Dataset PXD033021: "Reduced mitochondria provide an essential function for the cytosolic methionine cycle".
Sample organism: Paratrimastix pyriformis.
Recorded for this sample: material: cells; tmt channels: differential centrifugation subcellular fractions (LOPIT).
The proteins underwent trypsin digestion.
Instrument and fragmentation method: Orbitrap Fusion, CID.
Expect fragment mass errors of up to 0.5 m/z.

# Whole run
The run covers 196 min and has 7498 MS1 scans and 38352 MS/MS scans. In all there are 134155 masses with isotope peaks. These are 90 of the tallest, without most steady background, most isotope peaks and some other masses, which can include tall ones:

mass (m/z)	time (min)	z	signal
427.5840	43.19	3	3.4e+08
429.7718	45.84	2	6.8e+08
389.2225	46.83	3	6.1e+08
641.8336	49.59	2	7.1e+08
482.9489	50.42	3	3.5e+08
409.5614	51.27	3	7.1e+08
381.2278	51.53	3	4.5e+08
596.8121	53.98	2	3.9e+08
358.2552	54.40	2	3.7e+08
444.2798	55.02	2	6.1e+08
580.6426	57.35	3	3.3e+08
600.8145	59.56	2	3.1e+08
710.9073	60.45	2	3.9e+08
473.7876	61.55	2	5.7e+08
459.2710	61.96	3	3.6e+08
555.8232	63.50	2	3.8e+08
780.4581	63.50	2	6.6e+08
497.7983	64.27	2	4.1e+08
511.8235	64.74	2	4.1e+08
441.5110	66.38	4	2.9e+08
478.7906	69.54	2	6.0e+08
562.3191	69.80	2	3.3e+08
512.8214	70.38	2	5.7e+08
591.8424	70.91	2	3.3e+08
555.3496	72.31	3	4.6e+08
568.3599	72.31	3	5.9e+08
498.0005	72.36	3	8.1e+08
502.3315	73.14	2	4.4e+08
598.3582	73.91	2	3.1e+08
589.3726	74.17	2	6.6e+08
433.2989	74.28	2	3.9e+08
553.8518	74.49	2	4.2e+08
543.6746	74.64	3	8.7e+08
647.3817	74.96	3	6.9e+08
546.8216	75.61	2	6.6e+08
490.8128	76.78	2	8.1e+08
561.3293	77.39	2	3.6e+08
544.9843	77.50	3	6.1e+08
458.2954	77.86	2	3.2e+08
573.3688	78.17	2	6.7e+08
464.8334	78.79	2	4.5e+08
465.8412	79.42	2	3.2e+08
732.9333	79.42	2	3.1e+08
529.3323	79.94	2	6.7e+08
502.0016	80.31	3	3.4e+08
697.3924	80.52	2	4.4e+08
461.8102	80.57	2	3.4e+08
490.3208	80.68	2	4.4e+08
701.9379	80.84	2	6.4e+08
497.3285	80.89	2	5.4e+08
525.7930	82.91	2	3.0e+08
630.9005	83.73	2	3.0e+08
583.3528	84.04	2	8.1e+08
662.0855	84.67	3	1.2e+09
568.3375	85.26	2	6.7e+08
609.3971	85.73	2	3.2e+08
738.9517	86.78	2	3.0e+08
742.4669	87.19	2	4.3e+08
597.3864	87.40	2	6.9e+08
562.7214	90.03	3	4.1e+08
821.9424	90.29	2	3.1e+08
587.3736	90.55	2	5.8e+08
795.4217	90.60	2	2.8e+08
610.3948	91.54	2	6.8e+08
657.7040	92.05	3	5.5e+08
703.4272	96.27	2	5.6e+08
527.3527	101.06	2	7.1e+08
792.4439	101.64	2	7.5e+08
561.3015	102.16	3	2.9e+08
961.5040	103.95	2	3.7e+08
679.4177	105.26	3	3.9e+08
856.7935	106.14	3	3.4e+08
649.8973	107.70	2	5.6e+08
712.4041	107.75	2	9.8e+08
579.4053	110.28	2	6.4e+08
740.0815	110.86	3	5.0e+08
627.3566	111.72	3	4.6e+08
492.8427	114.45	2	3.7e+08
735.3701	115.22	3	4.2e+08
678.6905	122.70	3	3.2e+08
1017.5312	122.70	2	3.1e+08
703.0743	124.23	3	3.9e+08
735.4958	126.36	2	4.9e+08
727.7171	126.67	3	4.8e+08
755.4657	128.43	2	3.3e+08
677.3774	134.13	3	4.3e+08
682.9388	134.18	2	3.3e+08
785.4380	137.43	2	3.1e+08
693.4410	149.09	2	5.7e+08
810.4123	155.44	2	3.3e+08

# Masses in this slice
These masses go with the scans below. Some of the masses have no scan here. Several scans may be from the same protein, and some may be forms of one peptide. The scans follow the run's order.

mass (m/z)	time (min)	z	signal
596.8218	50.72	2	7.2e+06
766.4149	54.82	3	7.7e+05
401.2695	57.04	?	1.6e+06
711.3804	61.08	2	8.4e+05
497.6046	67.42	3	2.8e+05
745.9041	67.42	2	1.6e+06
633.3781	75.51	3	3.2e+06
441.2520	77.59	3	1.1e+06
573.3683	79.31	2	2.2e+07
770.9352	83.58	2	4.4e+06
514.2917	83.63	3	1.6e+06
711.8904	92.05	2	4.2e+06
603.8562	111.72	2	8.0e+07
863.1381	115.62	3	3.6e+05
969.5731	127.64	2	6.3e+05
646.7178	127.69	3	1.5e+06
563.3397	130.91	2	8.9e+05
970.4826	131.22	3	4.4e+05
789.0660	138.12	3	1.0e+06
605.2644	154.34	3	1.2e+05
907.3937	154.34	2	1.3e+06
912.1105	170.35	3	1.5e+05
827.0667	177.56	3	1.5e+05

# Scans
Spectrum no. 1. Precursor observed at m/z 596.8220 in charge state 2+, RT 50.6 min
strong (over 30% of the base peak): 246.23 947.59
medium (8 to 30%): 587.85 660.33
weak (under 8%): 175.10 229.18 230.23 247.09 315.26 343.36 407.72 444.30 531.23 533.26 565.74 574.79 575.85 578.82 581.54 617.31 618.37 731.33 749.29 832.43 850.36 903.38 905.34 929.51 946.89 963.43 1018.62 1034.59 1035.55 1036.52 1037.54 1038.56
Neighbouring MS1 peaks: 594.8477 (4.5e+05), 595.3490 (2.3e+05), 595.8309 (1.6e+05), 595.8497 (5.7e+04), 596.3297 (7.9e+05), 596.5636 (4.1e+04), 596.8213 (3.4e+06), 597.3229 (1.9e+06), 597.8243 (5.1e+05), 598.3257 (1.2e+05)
First choice: [+229.1629]-LTSEATDAR
ID confidence: 0.99
Competing matches: nothing close
Explained peaks: 175.10: y1; 246.23: y2; 533.26: y5; 749.29: y7; 850.36: y8; 343.36: b1; 444.30: b2; 660.33: b4; 947.59: b7; 1018.62: b8; 229.18: y2-NH3; 929.51: b7-H2O; 315.26: a1; 587.85: p-H2O 2+

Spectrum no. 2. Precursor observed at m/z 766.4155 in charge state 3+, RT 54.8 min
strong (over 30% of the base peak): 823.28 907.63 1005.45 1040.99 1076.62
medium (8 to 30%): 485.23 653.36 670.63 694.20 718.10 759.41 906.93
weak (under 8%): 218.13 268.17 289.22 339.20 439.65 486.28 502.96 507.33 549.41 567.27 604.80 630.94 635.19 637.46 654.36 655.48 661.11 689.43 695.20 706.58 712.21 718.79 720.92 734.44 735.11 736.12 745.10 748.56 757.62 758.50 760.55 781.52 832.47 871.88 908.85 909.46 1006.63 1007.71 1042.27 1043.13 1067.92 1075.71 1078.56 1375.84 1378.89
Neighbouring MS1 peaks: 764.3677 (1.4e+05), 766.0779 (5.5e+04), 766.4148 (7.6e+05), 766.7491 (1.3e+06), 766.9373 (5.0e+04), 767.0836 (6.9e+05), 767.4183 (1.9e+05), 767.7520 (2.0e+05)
First choice: [+229.1629]-RPAPPQQQQQQQPAPVAAQ
ID confidence: 0.99
Competing matches: nothing close
Explained peaks: 218.13: y2; 289.22: y3; 485.23: y5; 653.36: y7; 781.52: y8; 909.46: y9; 630.94: b9 2+; 823.28: b12 2+; 906.93: b14 2+; 1005.45: b16 2+; 1040.99: b17 2+; 486.28: y5 M+1; 654.36: y7 M+1

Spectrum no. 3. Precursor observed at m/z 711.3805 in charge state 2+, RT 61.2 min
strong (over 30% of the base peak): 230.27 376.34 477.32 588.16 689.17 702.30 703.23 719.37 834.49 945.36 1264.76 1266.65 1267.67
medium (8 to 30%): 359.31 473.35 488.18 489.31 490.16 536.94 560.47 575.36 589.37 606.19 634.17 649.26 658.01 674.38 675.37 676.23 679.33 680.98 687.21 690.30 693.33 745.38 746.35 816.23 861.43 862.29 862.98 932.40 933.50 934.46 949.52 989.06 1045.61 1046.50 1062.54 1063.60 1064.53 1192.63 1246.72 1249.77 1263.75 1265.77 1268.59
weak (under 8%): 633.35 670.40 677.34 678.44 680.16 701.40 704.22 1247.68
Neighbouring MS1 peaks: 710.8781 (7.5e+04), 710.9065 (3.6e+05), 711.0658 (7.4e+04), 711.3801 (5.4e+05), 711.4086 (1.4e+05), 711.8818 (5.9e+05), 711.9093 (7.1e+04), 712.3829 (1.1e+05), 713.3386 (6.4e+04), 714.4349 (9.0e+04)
First choice: [+229.1629]-GGEN[+0.9840]DLETK[+229.1629]
ID confidence: 0.99
Competing matches: nothing close
Explained peaks: 376.34: y1; 477.32: y2; 606.19: y3; 719.37: y4; 834.49: y5; 949.52: y6; 473.35: b3; 588.16: b4; 816.23: b6; 945.36: b7; 1046.50: b8; 359.31: y1-NH3; 701.40: y4-H2O; 932.40: y6-NH3; 702.30: p-H2O 2+

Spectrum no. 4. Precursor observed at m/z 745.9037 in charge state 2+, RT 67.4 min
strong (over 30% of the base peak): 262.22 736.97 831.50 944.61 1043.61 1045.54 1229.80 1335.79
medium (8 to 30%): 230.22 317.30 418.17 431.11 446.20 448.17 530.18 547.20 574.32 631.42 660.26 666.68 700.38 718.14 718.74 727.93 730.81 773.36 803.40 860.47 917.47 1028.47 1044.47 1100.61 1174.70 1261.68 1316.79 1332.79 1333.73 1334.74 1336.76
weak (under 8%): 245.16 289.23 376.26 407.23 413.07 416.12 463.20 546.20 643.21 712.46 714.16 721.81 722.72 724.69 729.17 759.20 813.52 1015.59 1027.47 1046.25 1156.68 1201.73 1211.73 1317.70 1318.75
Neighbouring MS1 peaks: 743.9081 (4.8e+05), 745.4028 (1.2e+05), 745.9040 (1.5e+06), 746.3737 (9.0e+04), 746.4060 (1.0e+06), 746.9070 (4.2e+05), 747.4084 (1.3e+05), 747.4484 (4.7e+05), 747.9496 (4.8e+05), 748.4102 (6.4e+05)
First choice: [+229.1629]-SEQGSILVGESR
ID confidence: 0.99
Competing matches: nothing close
Explained peaks: 262.22: y2; 448.17: y4; 547.20: y5; 660.26: y6; 773.36: y7; 860.47: y8; 917.47: y9; 1045.54: y10; 1174.70: y11; 317.30: b1; 446.20: b2; 574.32: b3; 631.42: b4; 718.14: b5; 831.50: b6; 944.61: b7; 1043.61: b8; 1100.61: b9; 1229.80: b10; 1316.79: b11; 245.16: y2-NH3; 530.18: y5-NH3; 643.21: y6-NH3; 1027.47: y10-H2O; 1028.47: y10-NH3; 1156.68: y11-H2O; 700.38: b5-H2O; 813.52: b6-H2O; 1211.73: b10-H2O; 289.23: a1; 418.17: a2; 546.20: a3; 1015.59: a8; 1201.73: a10; 431.11: y4-NH3 or y8 2+; 736.97: p-H2O 2+; 1044.47: b8 M+1; 1317.70: b11 M+1

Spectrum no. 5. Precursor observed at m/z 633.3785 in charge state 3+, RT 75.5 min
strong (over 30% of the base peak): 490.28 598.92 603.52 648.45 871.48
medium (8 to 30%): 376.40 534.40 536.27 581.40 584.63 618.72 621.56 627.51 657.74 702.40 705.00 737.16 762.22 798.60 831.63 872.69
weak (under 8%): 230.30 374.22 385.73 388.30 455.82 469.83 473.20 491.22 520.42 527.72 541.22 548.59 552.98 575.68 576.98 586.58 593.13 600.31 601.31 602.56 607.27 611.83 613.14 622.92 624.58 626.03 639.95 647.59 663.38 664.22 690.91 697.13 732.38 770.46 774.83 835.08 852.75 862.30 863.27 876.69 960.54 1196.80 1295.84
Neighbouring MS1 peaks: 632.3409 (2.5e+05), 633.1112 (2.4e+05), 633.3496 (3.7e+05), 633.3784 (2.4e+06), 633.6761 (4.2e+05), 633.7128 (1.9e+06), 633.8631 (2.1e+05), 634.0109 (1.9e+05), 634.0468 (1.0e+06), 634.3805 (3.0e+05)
First choice: [+229.1629]-K[+229.1629]TSYEEVINK[+229.1629]
ID confidence: 0.99
Competing matches: nothing close
Explained peaks: 376.40: y1; 490.28: y2; 603.52: y3; 702.40: y4; 831.63: y5; 534.40: b5 2+; 1196.80: b6; 598.92: b6 2+; 1295.84: b7; 648.45: b7 2+; 705.00: b8 2+; 762.22: b9 2+; 627.51: p-H2O 3+; 491.22: y2 M+1

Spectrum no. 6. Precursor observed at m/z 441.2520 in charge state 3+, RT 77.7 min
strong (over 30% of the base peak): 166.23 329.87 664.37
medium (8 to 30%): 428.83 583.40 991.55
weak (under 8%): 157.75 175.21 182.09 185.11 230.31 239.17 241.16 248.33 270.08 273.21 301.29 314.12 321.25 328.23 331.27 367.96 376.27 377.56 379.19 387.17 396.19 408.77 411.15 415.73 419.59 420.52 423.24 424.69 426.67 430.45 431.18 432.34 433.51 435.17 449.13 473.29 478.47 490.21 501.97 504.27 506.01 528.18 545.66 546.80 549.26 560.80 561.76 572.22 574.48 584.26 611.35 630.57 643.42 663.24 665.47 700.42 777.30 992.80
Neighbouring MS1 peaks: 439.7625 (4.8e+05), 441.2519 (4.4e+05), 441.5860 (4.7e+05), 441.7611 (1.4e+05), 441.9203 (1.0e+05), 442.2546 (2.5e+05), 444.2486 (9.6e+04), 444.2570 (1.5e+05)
First choice: [+229.1629]-TFADIVDRR
ID confidence: 0.98
Competing matches: nothing close
Explained peaks: 175.21: y1; 273.21: y4 2+; 329.87: y5 2+; 549.26: b3; 664.37: b4; 574.48: b8 2+; 166.23: y2 2+ or b1 2+; 991.55: y8 or b7; 665.47: b4 M+1

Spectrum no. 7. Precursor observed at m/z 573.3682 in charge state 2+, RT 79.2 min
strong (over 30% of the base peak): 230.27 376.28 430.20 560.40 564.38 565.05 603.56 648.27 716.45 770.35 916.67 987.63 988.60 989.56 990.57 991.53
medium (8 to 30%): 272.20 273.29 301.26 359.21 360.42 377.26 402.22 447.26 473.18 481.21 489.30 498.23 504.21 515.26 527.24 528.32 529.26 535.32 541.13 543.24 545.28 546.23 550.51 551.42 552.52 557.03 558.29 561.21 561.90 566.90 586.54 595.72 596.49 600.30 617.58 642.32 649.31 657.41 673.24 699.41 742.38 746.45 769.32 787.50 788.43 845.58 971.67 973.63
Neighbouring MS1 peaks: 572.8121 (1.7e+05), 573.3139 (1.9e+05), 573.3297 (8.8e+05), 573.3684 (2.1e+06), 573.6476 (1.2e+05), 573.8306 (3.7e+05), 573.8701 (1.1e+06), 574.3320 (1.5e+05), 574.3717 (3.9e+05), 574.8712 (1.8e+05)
First choice: [+229.1629]-AELGGLK[+229.1629]
ID confidence: 0.90
Competing matches: nothing close
Explained peaks: 376.28: y1; 489.30: y2; 546.23: y3; 603.56: y4; 716.45: y5; 845.58: y6; 301.26: b1; 430.20: b2; 543.24: b3; 600.30: b4; 657.41: b5; 770.35: b6; 699.41: y5-NH3; 273.29: a1; 402.22: a2; 515.26: a3; 359.21: y1-NH3 or y5 2+; 564.38: p-H2O 2+; 377.26: y1 M+1

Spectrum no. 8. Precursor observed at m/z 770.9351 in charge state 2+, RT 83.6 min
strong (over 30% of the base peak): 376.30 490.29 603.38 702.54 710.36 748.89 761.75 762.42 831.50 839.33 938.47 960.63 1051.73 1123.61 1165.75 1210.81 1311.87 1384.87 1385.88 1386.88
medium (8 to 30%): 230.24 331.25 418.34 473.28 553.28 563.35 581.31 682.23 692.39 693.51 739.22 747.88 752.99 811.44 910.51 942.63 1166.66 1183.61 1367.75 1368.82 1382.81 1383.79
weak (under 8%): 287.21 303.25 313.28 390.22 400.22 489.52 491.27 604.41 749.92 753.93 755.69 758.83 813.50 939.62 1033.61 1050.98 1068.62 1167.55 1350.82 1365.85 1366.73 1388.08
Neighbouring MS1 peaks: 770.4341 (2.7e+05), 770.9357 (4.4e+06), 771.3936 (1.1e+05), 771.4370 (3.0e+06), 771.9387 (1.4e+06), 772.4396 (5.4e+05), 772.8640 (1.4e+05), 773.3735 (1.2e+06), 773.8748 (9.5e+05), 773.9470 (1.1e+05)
Against scan 5, the neutral mass is about 357.26 Da lighter. Shared peaks include scan 5's y1, y2, y3, y4 and y5. Shifted by that mass: scan 5's b6 to 839.33 (b5 here), b7 to 938.47 (b6 here).
First choice: [+229.1629]-TSYEEVINK[+229.1629]
ID confidence: 0.99
Competing matches: nothing close
Explained peaks: 376.30: y1; 490.29: y2; 603.38: y3; 702.54: y4; 831.50: y5; 960.63: y6; 1123.61: y7; 1210.81: y8; 331.25: b1; 418.34: b2; 581.31: b3; 710.36: b4; 839.33: b5; 938.47: b6; 1165.75: b8; 473.28: y2-NH3; 813.50: y5-H2O; 942.63: y6-H2O; 400.22: b2-H2O; 563.35: b3-H2O; 692.39: b4-H2O; 1033.61: b7-H2O; 303.25: a1; 390.22: a2; 553.28: a3; 811.44: a5; 910.51: a6; 762.42: p-H2O 2+; 491.27: y2 M+1; 604.41: y3 M+1; 939.62: b6 M+1; 1166.66: b8 M+1

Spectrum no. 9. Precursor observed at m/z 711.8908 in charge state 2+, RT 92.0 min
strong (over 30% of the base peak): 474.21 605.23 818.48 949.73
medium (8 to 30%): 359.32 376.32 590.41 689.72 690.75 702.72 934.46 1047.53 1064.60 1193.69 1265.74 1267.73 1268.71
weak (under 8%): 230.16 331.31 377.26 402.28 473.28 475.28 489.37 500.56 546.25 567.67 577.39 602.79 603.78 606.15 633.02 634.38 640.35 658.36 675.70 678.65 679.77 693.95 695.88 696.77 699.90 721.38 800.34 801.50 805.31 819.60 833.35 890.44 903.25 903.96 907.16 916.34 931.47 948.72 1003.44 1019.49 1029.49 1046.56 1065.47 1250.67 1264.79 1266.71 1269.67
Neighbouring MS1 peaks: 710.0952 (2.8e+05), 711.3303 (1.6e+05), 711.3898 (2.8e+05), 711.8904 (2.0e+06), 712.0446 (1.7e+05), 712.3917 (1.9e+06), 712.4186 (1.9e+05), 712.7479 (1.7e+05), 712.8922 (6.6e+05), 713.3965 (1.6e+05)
First choice: [+229.1629]-EDMPMTIK[+229.1629]
ID confidence: 0.99
Competing matches: nothing close
Explained peaks: 376.32: y1; 489.37: y2; 590.41: y3; 721.38: y4; 818.48: y5; 949.73: y6; 1064.60: y7; 474.21: b2; 605.23: b3; 833.35: b5; 934.46: b6; 1047.53: b7; 931.47: y6-H2O; 1046.56: y7-H2O; 916.34: b6-H2O; 1029.49: b7-H2O; 331.31: a1; 577.39: a3; 1019.49: a7; 359.32: b1 or y1-NH3; 702.72: p-H2O 2+; 377.26: y1 M+1; 606.15: b3 M+1; 819.60: y5 M+1; 1065.47: y7 M+1

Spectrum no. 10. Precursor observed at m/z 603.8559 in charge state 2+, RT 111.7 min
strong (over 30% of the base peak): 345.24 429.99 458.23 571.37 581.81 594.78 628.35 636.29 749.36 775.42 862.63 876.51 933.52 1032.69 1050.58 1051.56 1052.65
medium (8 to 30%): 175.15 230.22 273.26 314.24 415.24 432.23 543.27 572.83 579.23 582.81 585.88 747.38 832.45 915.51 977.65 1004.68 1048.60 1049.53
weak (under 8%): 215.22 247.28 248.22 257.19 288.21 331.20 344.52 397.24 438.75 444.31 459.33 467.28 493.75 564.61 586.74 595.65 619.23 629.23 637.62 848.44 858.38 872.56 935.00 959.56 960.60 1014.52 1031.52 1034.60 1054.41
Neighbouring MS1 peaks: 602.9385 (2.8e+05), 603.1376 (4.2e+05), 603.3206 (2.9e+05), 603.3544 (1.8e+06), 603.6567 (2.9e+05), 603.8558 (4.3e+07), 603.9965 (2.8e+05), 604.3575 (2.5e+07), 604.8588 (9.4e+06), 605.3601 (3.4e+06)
First choice: [+229.1629]-DLLGFTGVR
ID confidence: 0.99
Competing matches: nothing close
Explained peaks: 175.15: y1; 331.20: y3; 432.23: y4; 579.23: y5; 636.29: y6; 749.36: y7; 862.63: y8; 345.24: b1; 458.23: b2; 571.37: b3; 628.35: b4; 775.42: b5; 876.51: b6; 933.52: b7; 1032.69: b8; 257.19: y2-NH3; 314.24: y3-NH3; 415.24: y4-NH3; 619.23: y6-NH3; 915.51: b7-H2O; 1014.52: b8-H2O; 543.27: a3; 594.78: p-H2O 2+; 459.33: b2 M+1; 629.23: b4 M+1

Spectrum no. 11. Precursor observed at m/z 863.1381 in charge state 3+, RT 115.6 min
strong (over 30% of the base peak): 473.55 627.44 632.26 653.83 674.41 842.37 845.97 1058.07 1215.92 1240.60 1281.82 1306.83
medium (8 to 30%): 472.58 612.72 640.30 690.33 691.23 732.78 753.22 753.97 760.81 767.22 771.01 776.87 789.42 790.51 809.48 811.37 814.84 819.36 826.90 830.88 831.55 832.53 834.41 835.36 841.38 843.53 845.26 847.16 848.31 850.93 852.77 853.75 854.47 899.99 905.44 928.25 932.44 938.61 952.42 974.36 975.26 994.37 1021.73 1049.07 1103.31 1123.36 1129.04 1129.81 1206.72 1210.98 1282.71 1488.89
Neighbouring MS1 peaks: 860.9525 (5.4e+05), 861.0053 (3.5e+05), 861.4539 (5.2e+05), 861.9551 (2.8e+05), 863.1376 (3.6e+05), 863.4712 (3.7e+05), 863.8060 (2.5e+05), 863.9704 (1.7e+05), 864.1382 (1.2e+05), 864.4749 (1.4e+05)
First choice: [+229.1629]-SNPVPTLAGGSAPGSLYGMQPK[+229.1629]
ID confidence: 0.90
Competing matches: nothing close
Explained peaks: 473.55: y2; 789.42: y5; 952.42: y6; 1306.83: y10; 653.83: y10 2+; 932.44: y17 2+; 627.44: b4; 938.61: b7; 1281.82: b12; 690.33: b13 2+; 899.99: b17 2+; 994.37: b19 2+; 1058.07: b20 2+; 632.26: b12-H2O 2+; 790.51: y5 M+1; 1282.71: b12 M+1

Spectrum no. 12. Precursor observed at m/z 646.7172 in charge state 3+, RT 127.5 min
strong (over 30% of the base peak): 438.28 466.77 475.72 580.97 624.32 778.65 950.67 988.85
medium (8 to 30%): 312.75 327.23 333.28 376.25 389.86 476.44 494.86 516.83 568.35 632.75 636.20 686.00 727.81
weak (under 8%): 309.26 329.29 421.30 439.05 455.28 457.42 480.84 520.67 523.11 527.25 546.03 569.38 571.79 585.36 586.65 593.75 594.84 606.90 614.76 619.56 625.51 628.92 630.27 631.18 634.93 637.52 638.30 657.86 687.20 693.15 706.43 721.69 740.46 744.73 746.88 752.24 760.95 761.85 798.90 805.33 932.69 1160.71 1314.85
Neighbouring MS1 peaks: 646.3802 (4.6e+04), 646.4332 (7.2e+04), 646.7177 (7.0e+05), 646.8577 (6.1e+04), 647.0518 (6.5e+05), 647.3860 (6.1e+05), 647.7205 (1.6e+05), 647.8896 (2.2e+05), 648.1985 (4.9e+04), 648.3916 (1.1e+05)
First choice: [+229.1629]-PGAIPLPIPTQPPTPGR
ID confidence: 0.99
Competing matches: nothing close
Explained peaks: 329.29: y3; 527.25: y5; 624.32: y6; 312.75: y6 2+; 950.67: y9; 475.72: y9 2+; 1160.71: y11; 580.97: y11 2+; 686.00: y13 2+; 327.23: b1; 455.28: b3; 568.35: b4; 333.28: b5 2+; 778.65: b6; 389.86: b6 2+; 988.85: b8; 494.86: b8 2+; 1314.85: b11; 438.28: b7 2+ or b3-NH3; 569.38: b4 M+1; 625.51: y6 M+1

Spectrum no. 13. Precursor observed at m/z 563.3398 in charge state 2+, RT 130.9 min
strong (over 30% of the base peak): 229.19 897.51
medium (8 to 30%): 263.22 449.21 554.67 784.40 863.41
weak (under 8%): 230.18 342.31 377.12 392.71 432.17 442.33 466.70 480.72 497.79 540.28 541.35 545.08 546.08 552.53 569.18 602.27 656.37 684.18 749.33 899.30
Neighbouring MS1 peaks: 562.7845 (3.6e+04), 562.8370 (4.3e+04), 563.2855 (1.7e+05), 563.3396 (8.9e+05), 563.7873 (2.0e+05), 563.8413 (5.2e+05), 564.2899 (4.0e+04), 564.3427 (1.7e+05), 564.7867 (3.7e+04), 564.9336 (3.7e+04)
First choice: [+229.1629]-EPISGALPL
ID confidence: 0.99
Competing matches: nothing close
Explained peaks: 229.19: y2; 342.31: y3; 656.37: b4; 784.40: b6; 897.51: b7; 554.67: p-H2O 2+

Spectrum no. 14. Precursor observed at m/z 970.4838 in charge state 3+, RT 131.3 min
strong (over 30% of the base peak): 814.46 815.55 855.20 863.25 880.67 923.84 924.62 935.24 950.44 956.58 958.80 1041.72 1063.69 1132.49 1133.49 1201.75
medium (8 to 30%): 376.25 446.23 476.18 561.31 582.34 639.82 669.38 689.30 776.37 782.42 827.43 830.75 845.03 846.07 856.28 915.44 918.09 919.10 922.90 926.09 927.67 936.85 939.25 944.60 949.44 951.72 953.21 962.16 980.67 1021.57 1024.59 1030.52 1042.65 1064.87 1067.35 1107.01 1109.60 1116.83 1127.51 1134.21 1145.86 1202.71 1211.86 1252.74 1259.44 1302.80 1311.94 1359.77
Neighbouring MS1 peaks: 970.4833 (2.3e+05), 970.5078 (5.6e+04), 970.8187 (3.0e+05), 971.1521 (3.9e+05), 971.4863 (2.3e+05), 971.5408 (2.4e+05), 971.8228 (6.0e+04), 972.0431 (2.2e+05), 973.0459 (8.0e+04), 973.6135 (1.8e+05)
First choice: [+229.1629]-GPVVSLC[+57.0215]VC[+57.0215]PTGDQFLSSSQDGTLR
ID confidence: 0.99
Competing matches: nothing close
Explained peaks: 446.23: y4; 561.31: y5; 689.30: y6; 776.37: y7; 863.25: y8; 950.44: y9; 1063.69: y10; 855.20: y16 2+; 935.24: y17 2+; 582.34: b4; 669.38: b5; 782.42: b6; 1041.72: b8; 1201.75: b9; 923.84: b15 2+; 980.67: b16 2+; 1302.80: b23-H2O 2+; 1311.94: b23 2+ or y24 2+; 1042.65: b8 M+1; 1064.87: y10 M+1; 1202.71: b9 M+1

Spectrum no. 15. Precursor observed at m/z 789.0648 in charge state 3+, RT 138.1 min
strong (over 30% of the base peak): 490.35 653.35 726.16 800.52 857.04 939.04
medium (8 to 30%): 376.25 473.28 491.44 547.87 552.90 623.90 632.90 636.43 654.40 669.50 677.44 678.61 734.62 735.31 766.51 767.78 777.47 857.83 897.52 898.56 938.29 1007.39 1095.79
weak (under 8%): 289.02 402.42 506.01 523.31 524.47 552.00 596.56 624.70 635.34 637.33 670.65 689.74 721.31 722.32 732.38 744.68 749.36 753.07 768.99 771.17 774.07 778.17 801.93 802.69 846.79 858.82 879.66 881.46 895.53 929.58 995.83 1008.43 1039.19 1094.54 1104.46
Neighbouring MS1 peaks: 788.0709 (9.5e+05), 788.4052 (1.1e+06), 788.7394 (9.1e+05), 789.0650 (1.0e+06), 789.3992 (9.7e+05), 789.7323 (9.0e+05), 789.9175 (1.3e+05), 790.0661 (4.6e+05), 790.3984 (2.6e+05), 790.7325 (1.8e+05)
First choice: [+229.1629]-DNFAGC[+57.0215]LSC[+57.0215]TLMLYNK[+229.1629]
ID confidence: 0.99
Competing matches: nothing close
Explained peaks: 376.25: y1; 490.35: y2; 653.35: y3; 766.51: y4; 897.52: y5; 677.44: b4; 1007.39: b7; 1094.54: b8; 547.87: b8 2+; 678.61: b10 2+; 735.31: b11 2+; 800.52: b12 2+; 857.04: b13 2+; 938.29: b14 2+; 473.28: y2-NH3; 635.34: y3-H2O; 669.50: b10-H2O 2+; 726.16: b11-H2O 2+; 636.43: y8 2+ or y3-NH3; 491.44: y2 M+1; 654.40: y3 M+1; 1008.43: b7 M+1

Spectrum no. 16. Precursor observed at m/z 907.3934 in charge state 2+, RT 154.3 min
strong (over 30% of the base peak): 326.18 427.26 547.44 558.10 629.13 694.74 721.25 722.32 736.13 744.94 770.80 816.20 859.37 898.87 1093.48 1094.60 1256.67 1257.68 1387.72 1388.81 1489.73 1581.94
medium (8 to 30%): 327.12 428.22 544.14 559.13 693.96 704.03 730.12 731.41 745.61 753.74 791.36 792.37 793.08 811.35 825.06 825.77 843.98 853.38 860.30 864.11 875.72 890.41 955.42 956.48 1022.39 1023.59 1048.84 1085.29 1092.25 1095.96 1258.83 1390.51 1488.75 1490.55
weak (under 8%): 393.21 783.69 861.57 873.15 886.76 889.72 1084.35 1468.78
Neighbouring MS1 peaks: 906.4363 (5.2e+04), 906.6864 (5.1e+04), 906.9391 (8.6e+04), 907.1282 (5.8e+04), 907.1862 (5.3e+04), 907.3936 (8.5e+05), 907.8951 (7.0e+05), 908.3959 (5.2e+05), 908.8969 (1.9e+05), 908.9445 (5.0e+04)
First choice: [+229.1629]-ENAWEYAYMTC[+57.0215]F
ID confidence: 0.99
Competing matches: nothing close
Explained peaks: 326.18: y2; 427.26: y3; 558.10: y4; 721.25: y5; 955.42: y7; 1084.35: y8; 544.14: b3; 730.12: b4; 859.37: b5; 1022.39: b6; 1093.48: b7; 1256.67: b8; 1387.72: b9; 1488.75: b10; 428.22: y3 M+1; 559.13: y4 M+1; 860.30: b5 M+1; 1023.59: b6 M+1

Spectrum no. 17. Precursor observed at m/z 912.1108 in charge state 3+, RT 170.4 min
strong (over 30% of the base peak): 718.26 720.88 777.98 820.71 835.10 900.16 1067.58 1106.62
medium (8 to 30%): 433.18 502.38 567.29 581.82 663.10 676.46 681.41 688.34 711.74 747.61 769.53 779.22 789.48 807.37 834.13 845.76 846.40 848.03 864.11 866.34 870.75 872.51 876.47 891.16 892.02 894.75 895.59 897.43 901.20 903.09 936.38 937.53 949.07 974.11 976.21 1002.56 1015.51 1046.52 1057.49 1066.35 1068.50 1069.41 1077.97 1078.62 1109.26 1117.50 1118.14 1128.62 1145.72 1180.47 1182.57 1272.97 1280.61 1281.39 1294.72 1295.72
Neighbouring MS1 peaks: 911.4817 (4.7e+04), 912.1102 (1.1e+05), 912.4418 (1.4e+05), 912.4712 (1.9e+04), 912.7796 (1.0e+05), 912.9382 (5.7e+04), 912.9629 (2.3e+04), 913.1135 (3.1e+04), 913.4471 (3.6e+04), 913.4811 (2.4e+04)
First choice: [+229.1629]-DREGFAAWYDNIMTFADIVDR
ID confidence: 0.99
Competing matches: nothing close
Explained peaks: 502.38: y4; 688.34: y6; 936.38: y8; 1067.58: y9; 1294.72: y11; 720.88: b10 2+; 777.98: b11 2+; 900.16: b13 2+; 1280.61: b20 2+; 891.16: b13-H2O 2+; 581.82: b8 2+ or y10-H2O 2+; 1117.50: y19 2+ or b17 2+; 1068.50: y9 M+1; 1295.72: y11 M+1

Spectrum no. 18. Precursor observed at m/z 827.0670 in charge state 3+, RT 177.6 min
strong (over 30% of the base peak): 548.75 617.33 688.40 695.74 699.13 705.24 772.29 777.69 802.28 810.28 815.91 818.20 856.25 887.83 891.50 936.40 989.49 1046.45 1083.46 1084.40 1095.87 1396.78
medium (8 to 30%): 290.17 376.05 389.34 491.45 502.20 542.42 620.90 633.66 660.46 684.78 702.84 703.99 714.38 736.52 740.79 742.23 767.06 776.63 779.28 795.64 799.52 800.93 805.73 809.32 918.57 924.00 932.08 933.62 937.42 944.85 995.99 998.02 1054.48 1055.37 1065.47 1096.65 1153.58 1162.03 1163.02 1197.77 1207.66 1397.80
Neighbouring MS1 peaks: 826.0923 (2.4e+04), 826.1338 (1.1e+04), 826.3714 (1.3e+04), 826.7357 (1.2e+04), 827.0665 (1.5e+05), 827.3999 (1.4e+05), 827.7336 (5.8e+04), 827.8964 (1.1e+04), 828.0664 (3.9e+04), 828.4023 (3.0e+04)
Compared with scan 17, the neutral mass is about 255.13 Da lighter. The peaks in common include that scan's y4, y6 and y8. Shifted by that mass, divided by the ion's charge: scan 17's b13 2+ to 772.29 (b11 2+ here).
First choice: [+229.1629]-EGFAAWYDNIM[+15.9949]TFADIVDR
ID confidence: 0.99
Competing matches: nothing close
Explained peaks: 290.17: y2; 389.34: y3; 502.20: y4; 617.33: y5; 688.40: y6; 936.40: y8; 1083.46: y9; 542.42: y9 2+; 887.83: y14 2+; 891.50: b6; 1054.48: b7; 1396.78: b10; 699.13: b10 2+; 772.29: b11 2+; 932.08: b14 2+; 989.49: b15 2+; 1046.45: b16 2+; 1095.87: b17 2+; 918.57: y8-H2O; 1065.47: y9-H2O; 937.42: y8 M+1; 1055.37: b7 M+1; 1397.80: b10 M+1

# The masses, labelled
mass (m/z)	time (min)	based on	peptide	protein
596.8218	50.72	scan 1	[+229.1629]-LTSEATDAR	DNA-directed RNA polymerase I subunit RPA43 (A0ABQ8U8G3)
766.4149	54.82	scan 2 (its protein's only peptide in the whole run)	[+229.1629]-RPAPPQQQQQQQPAPVAAQ	Uncharacterized protein (A0ABQ8UWY9) (rests on one peptide)
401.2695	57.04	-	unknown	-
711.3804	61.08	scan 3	[+229.1629]-GGEN[+0.9840]DLETK[+229.1629]	proline--tRNA ligase (A0ABQ8UBN1)
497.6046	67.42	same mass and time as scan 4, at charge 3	[+229.1629]-SEQGSILVGESR	VWFA domain-containing protein (A0ABQ8UMG1)
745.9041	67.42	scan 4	[+229.1629]-SEQGSILVGESR	VWFA domain-containing protein (A0ABQ8UMG1)
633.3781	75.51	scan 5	[+229.1629]-K[+229.1629]TSYEEVINK[+229.1629]	proline--tRNA ligase (A0ABQ8UBN1)
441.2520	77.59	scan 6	[+229.1629]-TFADIVDRR	proline--tRNA ligase (A0ABQ8UBN1)
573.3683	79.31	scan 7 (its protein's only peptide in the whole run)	[+229.1629]-AELGGLK[+229.1629]	Uncharacterized protein (A0ABQ8UAN0) (rests on one peptide)
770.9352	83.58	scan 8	[+229.1629]-TSYEEVINK[+229.1629]	proline--tRNA ligase (A0ABQ8UBN1)
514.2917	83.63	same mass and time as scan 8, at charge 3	[+229.1629]-TSYEEVINK[+229.1629]	proline--tRNA ligase (A0ABQ8UBN1)
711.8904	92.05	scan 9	[+229.1629]-EDMPMTIK[+229.1629]	DNA-directed RNA polymerase I subunit RPA43 (A0ABQ8U8G3)
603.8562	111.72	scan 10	[+229.1629]-DLLGFTGVR	proline--tRNA ligase (A0ABQ8UBN1)
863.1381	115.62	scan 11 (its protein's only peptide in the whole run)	[+229.1629]-SNPVPTLAGGSAPGSLYGMQPK[+229.1629]	Uncharacterized protein (A0ABQ8UF43) (rests on one peptide)
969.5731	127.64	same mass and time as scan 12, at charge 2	[+229.1629]-PGAIPLPIPTQPPTPGR	DNA-directed RNA polymerase I subunit RPA43 (A0ABQ8U8G3)
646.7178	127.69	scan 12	[+229.1629]-PGAIPLPIPTQPPTPGR	DNA-directed RNA polymerase I subunit RPA43 (A0ABQ8U8G3)
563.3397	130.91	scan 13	[+229.1629]-EPISGALPL	VWFA domain-containing protein (A0ABQ8UMG1)
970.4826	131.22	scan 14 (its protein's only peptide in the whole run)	[+229.1629]-GPVVSLC[+57.0215]VC[+57.0215]PTGDQFLSSSQDGTLR	Histone H3 methyltransferase complex and RNA cleavage factor II complex (A0ABQ8UNM3) (rests on one peptide)
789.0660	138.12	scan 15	[+229.1629]-DNFAGC[+57.0215]LSC[+57.0215]TLMLYNK[+229.1629]	VWFA domain-containing protein (A0ABQ8UMG1)
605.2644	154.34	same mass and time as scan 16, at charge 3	[+229.1629]-ENAWEYAYMTC[+57.0215]F	proline--tRNA ligase (A0ABQ8UBN1)
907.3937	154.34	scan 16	[+229.1629]-ENAWEYAYMTC[+57.0215]F	proline--tRNA ligase (A0ABQ8UBN1)
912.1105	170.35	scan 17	[+229.1629]-DREGFAAWYDNIMTFADIVDR	proline--tRNA ligase (A0ABQ8UBN1)
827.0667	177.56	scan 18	[+229.1629]-EGFAAWYDNIM[+15.9949]TFADIVDR	proline--tRNA ligase (A0ABQ8UBN1)

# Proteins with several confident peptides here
- Scans 1, 9 and 12: 3 peptides of DNA-directed RNA polymerase I subunit RPA43 (PAPYR_10513, A0ABQ8U8G3). These scans cover residues 132-140, 152-159 and 262-278 of its 384 residues.
- Scans 3, 5, 6, 8, 10, 16, 17 and 18: 8 peptides of proline--tRNA ligase (PAPYR_8004, A0ABQ8UBN1). These scans cover residues 93-114, 181-189, 273-281, 333-344 and 385-394 of its 570 residues.
- Scans 4, 13 and 15: 3 peptides of VWFA domain-containing protein (PAPYR_6482, A0ABQ8UMG1). These scans cover residues 73-88 and 529-549 of its 656 residues.